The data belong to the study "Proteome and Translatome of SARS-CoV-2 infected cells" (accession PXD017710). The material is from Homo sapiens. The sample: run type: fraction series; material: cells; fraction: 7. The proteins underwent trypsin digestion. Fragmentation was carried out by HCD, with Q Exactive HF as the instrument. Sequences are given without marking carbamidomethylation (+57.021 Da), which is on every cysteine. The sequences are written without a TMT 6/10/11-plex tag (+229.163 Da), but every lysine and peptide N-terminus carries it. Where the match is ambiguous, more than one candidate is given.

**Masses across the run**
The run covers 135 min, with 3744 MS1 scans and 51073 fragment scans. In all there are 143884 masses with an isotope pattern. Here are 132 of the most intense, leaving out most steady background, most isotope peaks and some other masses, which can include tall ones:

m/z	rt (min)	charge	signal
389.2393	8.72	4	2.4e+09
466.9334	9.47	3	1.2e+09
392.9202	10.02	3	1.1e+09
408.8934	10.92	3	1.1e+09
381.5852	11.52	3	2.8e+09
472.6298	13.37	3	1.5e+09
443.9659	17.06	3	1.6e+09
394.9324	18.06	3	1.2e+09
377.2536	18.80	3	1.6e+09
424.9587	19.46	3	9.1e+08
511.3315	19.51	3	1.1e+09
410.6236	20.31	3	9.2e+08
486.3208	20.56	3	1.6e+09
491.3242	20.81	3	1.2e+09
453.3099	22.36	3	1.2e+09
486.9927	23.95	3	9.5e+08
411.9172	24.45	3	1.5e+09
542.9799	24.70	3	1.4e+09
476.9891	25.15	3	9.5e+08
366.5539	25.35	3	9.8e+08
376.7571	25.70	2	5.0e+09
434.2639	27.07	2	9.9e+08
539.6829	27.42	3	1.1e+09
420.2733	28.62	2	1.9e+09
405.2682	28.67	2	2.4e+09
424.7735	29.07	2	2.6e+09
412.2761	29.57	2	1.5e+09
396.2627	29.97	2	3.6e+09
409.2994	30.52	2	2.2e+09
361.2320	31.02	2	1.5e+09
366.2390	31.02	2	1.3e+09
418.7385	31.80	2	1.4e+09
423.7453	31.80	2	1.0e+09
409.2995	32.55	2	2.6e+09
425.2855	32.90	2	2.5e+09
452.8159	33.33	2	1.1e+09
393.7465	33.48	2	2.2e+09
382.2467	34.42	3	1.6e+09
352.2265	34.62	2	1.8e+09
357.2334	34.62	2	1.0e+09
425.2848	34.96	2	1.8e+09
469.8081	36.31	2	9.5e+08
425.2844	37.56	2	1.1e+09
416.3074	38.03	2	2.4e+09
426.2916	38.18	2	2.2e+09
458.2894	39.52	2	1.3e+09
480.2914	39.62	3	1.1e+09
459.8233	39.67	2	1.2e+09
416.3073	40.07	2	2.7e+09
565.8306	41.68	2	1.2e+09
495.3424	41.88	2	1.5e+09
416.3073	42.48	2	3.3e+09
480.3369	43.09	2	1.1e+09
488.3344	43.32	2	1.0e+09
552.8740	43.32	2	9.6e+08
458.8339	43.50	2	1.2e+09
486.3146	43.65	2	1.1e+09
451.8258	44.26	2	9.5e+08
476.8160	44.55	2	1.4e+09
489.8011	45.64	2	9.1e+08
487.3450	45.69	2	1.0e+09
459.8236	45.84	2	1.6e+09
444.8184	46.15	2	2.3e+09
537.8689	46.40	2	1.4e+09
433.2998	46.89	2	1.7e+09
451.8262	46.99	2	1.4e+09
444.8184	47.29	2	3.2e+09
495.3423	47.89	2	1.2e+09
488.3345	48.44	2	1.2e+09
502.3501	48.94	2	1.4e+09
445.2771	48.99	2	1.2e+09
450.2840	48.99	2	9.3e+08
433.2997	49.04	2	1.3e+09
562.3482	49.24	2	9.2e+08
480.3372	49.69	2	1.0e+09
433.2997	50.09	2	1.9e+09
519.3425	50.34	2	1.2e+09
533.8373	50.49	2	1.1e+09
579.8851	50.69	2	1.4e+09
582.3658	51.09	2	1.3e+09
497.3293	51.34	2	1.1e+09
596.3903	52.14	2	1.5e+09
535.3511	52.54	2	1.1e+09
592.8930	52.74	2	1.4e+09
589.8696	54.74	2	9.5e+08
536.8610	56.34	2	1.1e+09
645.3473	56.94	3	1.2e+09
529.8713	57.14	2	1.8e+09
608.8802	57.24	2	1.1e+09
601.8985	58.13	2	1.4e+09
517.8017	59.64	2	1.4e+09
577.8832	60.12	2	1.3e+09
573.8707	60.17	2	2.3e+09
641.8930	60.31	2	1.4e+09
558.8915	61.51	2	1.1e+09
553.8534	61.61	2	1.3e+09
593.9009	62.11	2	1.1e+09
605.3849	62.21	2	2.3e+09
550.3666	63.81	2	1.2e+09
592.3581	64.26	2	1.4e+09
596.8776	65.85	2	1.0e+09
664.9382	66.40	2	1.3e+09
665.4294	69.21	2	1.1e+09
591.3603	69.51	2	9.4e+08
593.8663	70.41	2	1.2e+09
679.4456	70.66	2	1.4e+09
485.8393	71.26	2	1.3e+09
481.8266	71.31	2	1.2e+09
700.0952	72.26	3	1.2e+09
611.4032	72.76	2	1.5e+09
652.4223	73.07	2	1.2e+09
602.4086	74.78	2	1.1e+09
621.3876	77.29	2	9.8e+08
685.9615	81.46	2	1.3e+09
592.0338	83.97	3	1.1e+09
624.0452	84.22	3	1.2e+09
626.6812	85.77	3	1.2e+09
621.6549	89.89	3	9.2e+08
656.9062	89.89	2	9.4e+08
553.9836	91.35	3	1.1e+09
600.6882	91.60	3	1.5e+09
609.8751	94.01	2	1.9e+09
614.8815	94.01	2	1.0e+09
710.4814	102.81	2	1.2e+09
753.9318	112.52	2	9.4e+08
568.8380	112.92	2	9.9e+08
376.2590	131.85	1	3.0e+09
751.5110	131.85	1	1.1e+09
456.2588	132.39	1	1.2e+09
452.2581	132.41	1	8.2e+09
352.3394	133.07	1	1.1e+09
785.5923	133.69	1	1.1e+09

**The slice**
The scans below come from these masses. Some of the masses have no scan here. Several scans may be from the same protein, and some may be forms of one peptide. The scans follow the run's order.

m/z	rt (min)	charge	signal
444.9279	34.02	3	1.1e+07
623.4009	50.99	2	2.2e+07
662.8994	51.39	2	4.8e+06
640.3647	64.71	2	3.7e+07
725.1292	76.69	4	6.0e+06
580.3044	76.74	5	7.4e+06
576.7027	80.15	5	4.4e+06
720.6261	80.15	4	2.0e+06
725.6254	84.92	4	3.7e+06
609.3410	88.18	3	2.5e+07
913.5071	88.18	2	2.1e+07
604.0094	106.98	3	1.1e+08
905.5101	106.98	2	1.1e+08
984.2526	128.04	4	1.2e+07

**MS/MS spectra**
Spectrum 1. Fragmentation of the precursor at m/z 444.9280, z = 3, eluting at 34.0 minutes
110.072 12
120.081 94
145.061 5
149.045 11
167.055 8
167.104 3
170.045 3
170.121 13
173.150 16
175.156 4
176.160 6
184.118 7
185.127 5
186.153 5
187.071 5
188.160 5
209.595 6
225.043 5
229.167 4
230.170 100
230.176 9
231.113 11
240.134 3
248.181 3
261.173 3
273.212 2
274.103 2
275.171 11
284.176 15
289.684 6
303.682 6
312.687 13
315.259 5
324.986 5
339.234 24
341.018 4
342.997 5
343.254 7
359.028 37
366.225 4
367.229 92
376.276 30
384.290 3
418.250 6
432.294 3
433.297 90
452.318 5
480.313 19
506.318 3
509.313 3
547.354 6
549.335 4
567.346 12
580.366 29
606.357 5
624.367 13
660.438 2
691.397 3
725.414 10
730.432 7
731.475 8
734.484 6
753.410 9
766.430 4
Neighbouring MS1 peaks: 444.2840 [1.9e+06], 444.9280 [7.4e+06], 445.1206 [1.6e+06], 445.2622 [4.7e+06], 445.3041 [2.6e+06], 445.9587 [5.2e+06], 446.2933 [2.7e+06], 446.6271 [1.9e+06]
Candidate: HLSGEFGK [99%]
Peak annotations: 110.07: imm(H); 120.08: imm(F); 145.06: int. SG; 184.12: b1++; 187.07: int. GE; 230.17: tag ion; 274.10: int. SGE; 275.17: b3-H2O++; 284.18: b3++; 303.68: b4-H2O++; 312.69: b4++; 339.23: a1; 367.23: b1; 376.28: y1; 433.30: y2; 452.32: a2; 480.31: b2; 549.34: b3-H2O; 567.35: b3; 580.37: y3; 606.36: b4-H2O; 624.37: b4; 691.40: y4-H2O; 725.41: a5; 753.41: b5; 766.43: y5

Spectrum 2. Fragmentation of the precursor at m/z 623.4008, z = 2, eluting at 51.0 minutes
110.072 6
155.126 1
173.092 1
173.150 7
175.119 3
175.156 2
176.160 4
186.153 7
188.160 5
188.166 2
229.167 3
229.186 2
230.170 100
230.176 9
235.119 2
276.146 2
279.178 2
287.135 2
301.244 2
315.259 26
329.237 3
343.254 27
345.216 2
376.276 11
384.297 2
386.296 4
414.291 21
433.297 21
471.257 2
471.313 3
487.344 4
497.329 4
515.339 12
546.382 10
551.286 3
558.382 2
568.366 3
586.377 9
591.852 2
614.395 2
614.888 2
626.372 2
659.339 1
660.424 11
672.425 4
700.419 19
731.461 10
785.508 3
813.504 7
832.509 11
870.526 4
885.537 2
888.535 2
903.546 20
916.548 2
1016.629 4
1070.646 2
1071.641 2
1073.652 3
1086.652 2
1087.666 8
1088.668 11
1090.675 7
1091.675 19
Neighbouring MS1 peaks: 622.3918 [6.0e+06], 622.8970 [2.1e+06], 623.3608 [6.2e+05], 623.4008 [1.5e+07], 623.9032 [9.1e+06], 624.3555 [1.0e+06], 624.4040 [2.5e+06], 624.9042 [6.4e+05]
Candidate: IATANLGK [99%]
Peak annotations: 173.09: int. AT; 230.17: tag ion; 287.14: int. TAN; 315.26: a1; 343.25: b1; 376.28: y1; 386.30: a2; 414.29: b2; 433.30: y2; 487.34: a3; 497.33: b3-H2O; 515.34: b3; 546.38: y3; 558.38: a4; 568.37: b4-H2O; 586.38: b4; 614.40: prec-H2O++; 614.89: prec-NH3++; 660.42: y4; 672.43: a5; 700.42: b5; 731.46: y5; 785.51: a6; 813.50: b6; 832.51: y6; 870.53: b7; 885.54: y7-H2O; 903.55: y7

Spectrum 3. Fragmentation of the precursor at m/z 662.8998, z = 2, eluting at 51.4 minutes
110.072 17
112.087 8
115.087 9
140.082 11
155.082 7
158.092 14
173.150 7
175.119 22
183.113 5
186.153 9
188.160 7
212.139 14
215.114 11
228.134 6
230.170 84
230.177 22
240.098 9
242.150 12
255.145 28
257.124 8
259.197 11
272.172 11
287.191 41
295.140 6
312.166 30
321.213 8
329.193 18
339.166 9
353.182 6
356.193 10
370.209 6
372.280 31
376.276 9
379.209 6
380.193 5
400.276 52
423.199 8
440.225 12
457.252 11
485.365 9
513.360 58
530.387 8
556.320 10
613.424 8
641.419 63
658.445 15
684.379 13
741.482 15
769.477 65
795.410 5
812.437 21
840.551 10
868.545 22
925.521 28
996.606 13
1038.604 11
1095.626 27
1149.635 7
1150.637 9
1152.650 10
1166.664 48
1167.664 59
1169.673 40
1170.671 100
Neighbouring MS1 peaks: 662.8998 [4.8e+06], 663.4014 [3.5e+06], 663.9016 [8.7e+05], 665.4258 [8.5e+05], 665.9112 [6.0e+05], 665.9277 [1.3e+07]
Candidate: GLLQQVQGPR [99%]
Peak annotations: 112.09: imm(R-NH3); 155.08: int. GP; 158.09: y1-NH3; 175.12: y1; 228.13: int. QV; 230.17: tag ion; 242.15: int. LQ; 255.15: y2-NH3; 257.12: int. QQ; 259.20: a1; 272.17: y2; 287.19: b1; 312.17: y3-NH3; 329.19: y3; 356.19: int. QQV; 370.21: int. LQQ; 372.28: a2; 400.28: b2; 440.23: y4-NH3; 457.25: y4; 485.37: a3; 513.36: b3; 556.32: y5; 613.42: a4; 641.42: b4; 684.38: y6; 741.48: a5; 769.48: b5; 795.41: y7-NH3; 812.44: y7; 840.55: a6; 868.55: b6; 925.52: y8; 996.61: b7; 1038.60: y9

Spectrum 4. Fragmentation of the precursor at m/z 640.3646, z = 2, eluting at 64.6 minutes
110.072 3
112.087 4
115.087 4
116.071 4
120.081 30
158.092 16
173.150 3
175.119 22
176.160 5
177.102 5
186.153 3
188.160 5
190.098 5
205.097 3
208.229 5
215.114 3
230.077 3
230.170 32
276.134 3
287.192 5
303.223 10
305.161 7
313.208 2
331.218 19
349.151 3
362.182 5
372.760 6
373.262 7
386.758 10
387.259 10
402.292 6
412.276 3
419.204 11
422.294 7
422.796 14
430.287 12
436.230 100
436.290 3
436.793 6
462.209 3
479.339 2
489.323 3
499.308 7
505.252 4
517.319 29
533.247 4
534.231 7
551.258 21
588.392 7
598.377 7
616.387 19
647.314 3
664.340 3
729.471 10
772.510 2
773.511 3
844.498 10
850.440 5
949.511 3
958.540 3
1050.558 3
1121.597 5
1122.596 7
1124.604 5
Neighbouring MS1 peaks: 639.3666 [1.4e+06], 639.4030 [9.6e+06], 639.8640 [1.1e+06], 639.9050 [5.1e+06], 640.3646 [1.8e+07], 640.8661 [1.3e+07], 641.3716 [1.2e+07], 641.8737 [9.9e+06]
Candidate: TVSVLN(+0.98)GGFR [99%]
Peak annotations: 112.09: imm(R-NH3); 120.08: imm(F); 158.09: y1-NH3; 175.12: y1; 177.10: int. GF-CO; 205.10: int. GF; 230.08: int. N(+0.98)GG; 230.17: tag ion; 276.13: y5++; 303.22: a1; 305.16: y2-NH3; 331.22: b1; 362.18: y3-NH3; 402.29: a2; 412.28: b2-H2O; 419.20: y4-NH3; 430.29: b2; 436.23: y4; 489.32: a3; 499.31: b3-H2O; 517.32: b3; 534.23: y5-NH3; 551.26: y5; 588.39: a4; 598.38: b4-H2O; 616.39: b4; 647.31: y6-NH3; 664.34: y6; 729.47: b5; 844.50: b6; 850.44: y8; 949.51: y9; 958.54: b8

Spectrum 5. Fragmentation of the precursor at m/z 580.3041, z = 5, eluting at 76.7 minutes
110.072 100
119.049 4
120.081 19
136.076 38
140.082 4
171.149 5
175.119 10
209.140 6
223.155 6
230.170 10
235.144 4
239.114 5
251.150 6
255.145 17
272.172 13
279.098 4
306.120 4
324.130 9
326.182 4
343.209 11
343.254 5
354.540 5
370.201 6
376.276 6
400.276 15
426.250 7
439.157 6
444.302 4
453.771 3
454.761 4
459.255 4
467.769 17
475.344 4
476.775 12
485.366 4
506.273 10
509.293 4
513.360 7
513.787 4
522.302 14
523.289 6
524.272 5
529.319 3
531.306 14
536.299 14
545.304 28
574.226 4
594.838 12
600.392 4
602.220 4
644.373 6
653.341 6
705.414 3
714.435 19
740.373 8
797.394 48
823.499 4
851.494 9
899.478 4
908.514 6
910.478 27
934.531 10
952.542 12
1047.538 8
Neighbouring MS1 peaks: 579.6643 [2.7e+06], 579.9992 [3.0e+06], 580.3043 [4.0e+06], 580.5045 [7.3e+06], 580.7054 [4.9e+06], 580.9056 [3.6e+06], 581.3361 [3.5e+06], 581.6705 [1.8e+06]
Candidate: LGISNHTHVVVYDGEHLGSFYAPR [99%]
Peak annotations: 110.07: imm(H); 120.08: imm(F); 136.08: imm(Y); 175.12: y1; 223.16: int. HL-CO; 230.17: tag ion; 239.11: int. HT; 251.15: int. HL; 255.15: y2-NH3; 272.17: y2; 279.10: int. YD; 306.12: int. GEH-H2O; 324.13: int. GEH; 326.18: y3-NH3; 343.21: y3; 343.25: b1; 400.28: b2; 426.25: b6++; 439.16: int. DGEH; 467.77: b7-H2O++; 476.78: b7++; 485.37: a3; 506.27: y4; 513.36: b3; 524.27: y9++; 536.30: b8-H2O++; 545.30: b8++; 594.84: b9++; 600.39: b4; 644.37: b10++; 653.34: y5; 714.44: b5; 740.37: y6; 797.39: y7; 823.50: a6; 851.49: b6; 910.48: y8; 934.53: b7-H2O; 952.54: b7; 1047.54: y9

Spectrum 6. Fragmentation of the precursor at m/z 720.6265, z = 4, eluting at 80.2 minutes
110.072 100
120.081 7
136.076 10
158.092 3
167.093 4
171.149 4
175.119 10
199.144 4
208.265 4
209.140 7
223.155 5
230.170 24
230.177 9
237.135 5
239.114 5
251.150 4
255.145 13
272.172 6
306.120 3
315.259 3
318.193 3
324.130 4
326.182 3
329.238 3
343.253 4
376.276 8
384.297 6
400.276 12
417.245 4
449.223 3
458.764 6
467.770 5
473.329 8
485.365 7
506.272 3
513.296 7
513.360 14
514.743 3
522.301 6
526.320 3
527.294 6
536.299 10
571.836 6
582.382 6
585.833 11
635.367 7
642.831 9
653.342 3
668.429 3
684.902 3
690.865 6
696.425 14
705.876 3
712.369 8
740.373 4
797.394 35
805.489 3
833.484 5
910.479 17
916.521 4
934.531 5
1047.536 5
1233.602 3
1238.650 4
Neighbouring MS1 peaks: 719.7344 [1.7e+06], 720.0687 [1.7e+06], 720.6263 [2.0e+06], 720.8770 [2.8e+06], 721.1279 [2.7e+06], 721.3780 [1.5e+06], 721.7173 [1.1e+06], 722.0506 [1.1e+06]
Relative to scan 5, the neutral mass is about 18.01 Da lighter. Shared peaks include that scan's y1, y2, y4, y5, y6, y7, y8 and y9. Moved by the same mass, divided by the ion's charge: that scan's b4 to 582.38, b5 to 696.43, b6 to 833.48, b6++ to 417.25, b7 to 934.53.
Candidate: LGIS(-18.01)NHTHVVVYDGEHLGSFYAPR [90%]
Peak annotations: 110.07: imm(H); 120.08: imm(F); 136.08: imm(Y); 158.09: y1-NH3; 171.15: int. VV-CO; 175.12: y1; 199.14: int. VV; 209.14: int. HV-CO; 223.16: int. HL-CO; 230.17: tag ion; 237.14: int. HV; 239.11: int. HT; 251.15: int. HL; 255.15: y2-NH3; 272.17: y2; 306.12: int. GEH-H2O; 315.26: a1; 324.13: int. GEH; 326.18: y3-NH3; 343.25: b1; 400.28: b2; 417.25: b6++; 458.76: b7-H2O++; 467.77: b7++; 485.37: a3; 506.27: y4; 513.36: b3; 527.29: b8-H2O++; 536.30: b8++; 582.38: b4; 585.83: b9++; 635.37: b10++; 653.34: y5; 668.43: a5; 684.90: b11++; 696.43: b5; 740.37: y6; 797.39: y7; 805.49: a6; 833.48: b6; 910.48: y8; 916.52: b7-H2O; 934.53: b7; 1047.54: y9; 1233.60: y11

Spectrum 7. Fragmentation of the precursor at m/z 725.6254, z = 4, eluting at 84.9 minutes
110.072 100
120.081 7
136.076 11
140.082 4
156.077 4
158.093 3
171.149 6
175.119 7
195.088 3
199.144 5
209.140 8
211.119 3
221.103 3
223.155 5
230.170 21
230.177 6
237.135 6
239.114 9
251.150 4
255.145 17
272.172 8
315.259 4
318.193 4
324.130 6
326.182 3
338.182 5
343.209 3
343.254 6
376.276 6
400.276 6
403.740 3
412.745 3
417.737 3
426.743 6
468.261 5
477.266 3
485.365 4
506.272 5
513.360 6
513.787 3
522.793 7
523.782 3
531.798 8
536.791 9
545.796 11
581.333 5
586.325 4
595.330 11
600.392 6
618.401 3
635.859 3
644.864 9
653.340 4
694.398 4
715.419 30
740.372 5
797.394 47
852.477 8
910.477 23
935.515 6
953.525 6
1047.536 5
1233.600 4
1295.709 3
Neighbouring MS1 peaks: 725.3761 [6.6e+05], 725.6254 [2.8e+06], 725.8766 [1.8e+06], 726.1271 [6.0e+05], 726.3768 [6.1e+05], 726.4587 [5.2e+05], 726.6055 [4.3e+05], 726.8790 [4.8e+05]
Candidate: LGISN(+0.98)HTHVVVYDGEHLGSFYAPR picked at isotope +1 [90%]
Peak annotations: 110.07: imm(H); 120.08: imm(F); 136.08: imm(Y); 158.09: y1-NH3; 171.15: int. VV-CO; 175.12: y1; 199.14: int. VV; 209.14: int. HV-CO; 211.12: int. HT-CO; 221.10: int. HT-H2O; 223.16: int. HL-CO; 230.17: tag ion; 237.14: int. HV; 239.11: int. HT; 251.15: int. HL; 255.15: y2-NH3; 272.17: y2; 315.26: a1; 324.13: int. GEH; 326.18: y3-NH3; 338.18: int. THV; 343.21: y3; 343.25: b1; 400.28: b2; 417.74: b6-H2O++; 426.74: b6++; 468.26: b7-H2O++; 477.27: b7++; 485.37: a3; 506.27: y4; 513.36: b3; 536.79: b8-H2O++; 545.80: b8++; 586.33: b9-H2O++; 595.33: b9++; 600.39: b4; 635.86: b10-H2O++; 644.86: b10++; 653.34: y5; 694.40: b11++; 715.42: b5; 740.37: y6; 797.39: y7; 852.48: b6; 910.48: y8; 935.52: b7-H2O; 953.53: b7; 1047.54: y9; 1233.60: y11

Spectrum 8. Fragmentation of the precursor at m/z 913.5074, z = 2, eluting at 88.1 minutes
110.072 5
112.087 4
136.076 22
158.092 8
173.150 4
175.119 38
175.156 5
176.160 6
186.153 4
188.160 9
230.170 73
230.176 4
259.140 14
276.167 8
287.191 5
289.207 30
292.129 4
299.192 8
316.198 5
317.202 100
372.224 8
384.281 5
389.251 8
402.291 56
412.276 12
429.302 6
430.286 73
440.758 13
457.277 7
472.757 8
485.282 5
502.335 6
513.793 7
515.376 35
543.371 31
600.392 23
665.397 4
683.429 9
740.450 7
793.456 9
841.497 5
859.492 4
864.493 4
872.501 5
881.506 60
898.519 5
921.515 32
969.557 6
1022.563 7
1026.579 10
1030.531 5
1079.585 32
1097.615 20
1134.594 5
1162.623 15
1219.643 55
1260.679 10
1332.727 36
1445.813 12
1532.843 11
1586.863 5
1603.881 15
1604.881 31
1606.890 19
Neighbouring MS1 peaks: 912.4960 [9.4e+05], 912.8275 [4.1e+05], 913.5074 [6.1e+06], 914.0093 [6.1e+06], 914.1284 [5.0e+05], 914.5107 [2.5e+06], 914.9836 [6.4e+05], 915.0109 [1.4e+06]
Candidate: SIIGM(+15.99)GTGAGAYILTR [99%]
Peak annotations: 112.09: imm(R-NH3); 136.08: imm(Y); 158.09: y1-NH3; 175.12: y1; 230.17: tag ion; 259.14: y2-NH3; 276.17: y2; 289.21: a1; 292.13: int. GAY; 317.20: b1; 372.22: y3-NH3; 389.25: y3; 402.29: a2; 412.28: b2-H2O; 430.29: b2; 502.34: y4; 515.38: a3; 543.37: b3; 600.39: b4; 665.40: y5; 683.43: b5-CH4SO; 740.45: b6-CH4SO; 793.46: y7; 841.50: b7-CH4SO; 864.49: y8; 881.51: prec-CH4SO++; 898.52: b8-CH4SO; 921.52: y9; 969.56: b9-CH4SO; 1022.56: y10; 1026.58: b10-CH4SO; 1079.59: y11; 1097.62: b11-CH4SO; 1162.62: y12-CH4SO; 1219.64: y13-CH4SO; 1260.68: b12-CH4SO; 1332.73: y14-CH4SO; 1445.81: y15-CH4SO; 1532.84: b14-H2O

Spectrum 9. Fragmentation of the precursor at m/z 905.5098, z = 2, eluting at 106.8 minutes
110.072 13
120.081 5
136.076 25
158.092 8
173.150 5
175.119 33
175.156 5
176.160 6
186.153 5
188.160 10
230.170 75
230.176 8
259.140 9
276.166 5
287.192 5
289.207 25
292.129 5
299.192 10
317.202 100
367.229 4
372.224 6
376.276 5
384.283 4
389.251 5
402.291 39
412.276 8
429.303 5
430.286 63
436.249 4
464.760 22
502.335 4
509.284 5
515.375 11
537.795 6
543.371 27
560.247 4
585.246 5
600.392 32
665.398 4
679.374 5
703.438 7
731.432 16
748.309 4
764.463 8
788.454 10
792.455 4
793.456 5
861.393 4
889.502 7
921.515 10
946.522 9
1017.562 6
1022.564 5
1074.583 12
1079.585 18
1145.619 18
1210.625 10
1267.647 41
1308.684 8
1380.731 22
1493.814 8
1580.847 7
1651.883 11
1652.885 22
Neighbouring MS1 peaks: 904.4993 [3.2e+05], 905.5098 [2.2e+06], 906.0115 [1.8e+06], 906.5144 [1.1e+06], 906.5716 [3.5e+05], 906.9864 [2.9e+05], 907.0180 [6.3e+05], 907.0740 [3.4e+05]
Compared with scan 8, this peptide measures about 16.00 Da lighter. The peaks in common include scan 8's y2, y3, y4, y5, y7, y9, y10 and y11.
Candidate: SIIGMGTGAGAYILTR [99%]
Peak annotations: 136.08: imm(Y); 158.09: y1-NH3; 175.12: y1; 230.17: tag ion; 259.14: y2-NH3; 276.17: y2; 289.21: a1; 292.13: int. GAY; 317.20: b1; 372.22: y3-NH3; 389.25: y3; 402.29: a2; 412.28: b2-H2O; 430.29: b2; 502.34: y4; 515.38: a3; 543.37: b3; 600.39: b4; 665.40: y5; 703.44: a5; 731.43: b5; 788.45: b6; 793.46: y7; 889.50: b7; 921.52: y9; 946.52: b8; 1017.56: b9; 1022.56: y10; 1074.58: b10; 1079.59: y11; 1145.62: b11; 1210.63: y12; 1267.65: y13; 1308.68: b12; 1380.73: y14; 1493.81: y15

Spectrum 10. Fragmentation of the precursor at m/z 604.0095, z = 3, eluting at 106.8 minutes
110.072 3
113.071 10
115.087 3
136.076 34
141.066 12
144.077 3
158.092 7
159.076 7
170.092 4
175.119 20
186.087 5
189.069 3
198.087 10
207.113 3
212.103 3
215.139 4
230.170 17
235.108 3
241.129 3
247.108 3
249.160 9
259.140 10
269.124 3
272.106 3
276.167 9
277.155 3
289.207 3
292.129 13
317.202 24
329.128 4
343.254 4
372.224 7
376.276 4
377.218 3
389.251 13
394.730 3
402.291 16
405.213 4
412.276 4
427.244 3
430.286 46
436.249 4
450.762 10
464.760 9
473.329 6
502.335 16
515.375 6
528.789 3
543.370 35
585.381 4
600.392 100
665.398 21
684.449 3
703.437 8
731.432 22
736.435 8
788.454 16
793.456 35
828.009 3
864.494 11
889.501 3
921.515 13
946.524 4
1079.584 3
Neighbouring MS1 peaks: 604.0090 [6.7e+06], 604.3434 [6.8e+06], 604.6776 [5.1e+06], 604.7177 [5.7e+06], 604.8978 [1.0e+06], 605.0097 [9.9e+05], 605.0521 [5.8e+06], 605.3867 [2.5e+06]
Same neutral mass as scan 9, at another charge and at about the same time. The peaks in common include scan 9's y1, y2, y3, y4, y5, y7, y9 and y11.
Candidate: SIIGMGTGAGAYILTR [99%]
Peak annotations: 136.08: imm(Y); 141.07: int. GT-H2O; 158.09: y1-NH3; 159.08: int. GT; 175.12: y1; 186.09: int. GAG; 189.07: int. GM; 207.11: int. AY-CO; 215.14: int. LT; 230.17: tag ion; 235.11: int. AY; 249.16: int. YI-CO; 259.14: y2-NH3; 276.17: y2; 277.16: int. YI; 289.21: a1; 292.13: int. GAY; 317.20: b1; 372.22: y3-NH3; 389.25: y3; 402.29: a2; 405.21: int. GAYI; 412.28: b2-H2O; 430.29: b2; 502.34: y4; 515.38: a3; 543.37: b3; 600.39: b4; 665.40: y5; 703.44: a5; 731.43: b5; 736.44: y6; 788.45: b6; 793.46: y7; 864.49: y8; 889.50: b7; 921.52: y9; 946.52: b8; 1079.58: y11

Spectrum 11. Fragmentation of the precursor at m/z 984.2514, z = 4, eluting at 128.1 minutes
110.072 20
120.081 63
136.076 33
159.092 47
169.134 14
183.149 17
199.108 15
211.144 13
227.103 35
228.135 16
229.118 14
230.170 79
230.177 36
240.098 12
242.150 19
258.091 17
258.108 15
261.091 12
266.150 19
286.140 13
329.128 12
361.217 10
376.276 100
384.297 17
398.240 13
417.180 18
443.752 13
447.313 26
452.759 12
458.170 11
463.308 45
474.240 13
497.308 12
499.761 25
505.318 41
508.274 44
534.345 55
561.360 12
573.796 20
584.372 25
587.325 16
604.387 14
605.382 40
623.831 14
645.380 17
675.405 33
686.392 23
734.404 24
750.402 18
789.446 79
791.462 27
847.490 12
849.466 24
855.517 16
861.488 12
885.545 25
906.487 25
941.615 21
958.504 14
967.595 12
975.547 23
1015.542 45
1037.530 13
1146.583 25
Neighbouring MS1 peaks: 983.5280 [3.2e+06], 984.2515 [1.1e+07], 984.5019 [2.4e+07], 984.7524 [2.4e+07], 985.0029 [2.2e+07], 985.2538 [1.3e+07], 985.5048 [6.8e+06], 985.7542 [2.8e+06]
Candidate: FALNNPEMVEGLVLINVNPCAEGWMDWAASK [90%]
Peak annotations: 120.08: imm(F); 159.09: imm(W); 230.17: tag ion; 240.10: int. AEG-H2O; 258.11: int. AEG; 286.14: int. VEG; 329.13: int. PCA; 376.28: y1; 417.18: int. MVEG; 458.17: int. PCAE; 463.31: y2; 534.35: y3; 561.36: b3; 605.38: y4; 675.41: b4; 789.45: b5; 791.46: y5; 906.49: y6; 1015.54: b7; 1037.53: y7; 1146.58: b8

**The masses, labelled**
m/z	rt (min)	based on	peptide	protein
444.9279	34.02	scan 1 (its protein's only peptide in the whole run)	HLSGEFGK	UNG (rests on one peptide)
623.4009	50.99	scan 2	IATANLGK	TMEM214
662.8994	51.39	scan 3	GLLQQVQGPR	TMEM214
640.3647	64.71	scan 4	TVSVLN(+0.98)GGFR	TST
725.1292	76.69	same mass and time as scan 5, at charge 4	LGISNHTHVVVYDGEHLGSFYAPR	TST
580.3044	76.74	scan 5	LGISNHTHVVVYDGEHLGSFYAPR	TST
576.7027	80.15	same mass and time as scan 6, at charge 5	LGIS(-18.01)NHTHVVVYDGEHLGSFYAPR	TST
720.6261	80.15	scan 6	LGIS(-18.01)NHTHVVVYDGEHLGSFYAPR	TST
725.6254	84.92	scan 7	LGISN(+0.98)HTHVVVYDGEHLGSFYAPR picked at isotope +1	TST
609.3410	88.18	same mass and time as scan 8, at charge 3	SIIGM(+15.99)GTGAGAYILTR	NDRG1
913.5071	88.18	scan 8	SIIGM(+15.99)GTGAGAYILTR	NDRG1
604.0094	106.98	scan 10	SIIGMGTGAGAYILTR	NDRG1
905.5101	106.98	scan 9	SIIGMGTGAGAYILTR	NDRG1
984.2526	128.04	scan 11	FALNNPEMVEGLVLINVNPCAEGWMDWAASK	NDRG1

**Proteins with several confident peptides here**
- Scans 2 and 3: 2 peptides of Transmembrane protein 214 (TMEM214, Q6NUQ4). These scans cover residues 233-240 and 470-479 of its 689 residues.
- Scans 4, 5, 6 and 7: 2 peptides of Thiosulfate sulfurtransferase (TST, Q16762). These scans cover residues 88-111 and 123-132 of its 297 residues.
- Scans 8, 9, 10 and 11: 2 peptides of Protein NDRG1 (NDRG1, Q92597). These scans cover residues 133-179 of its 394 residues.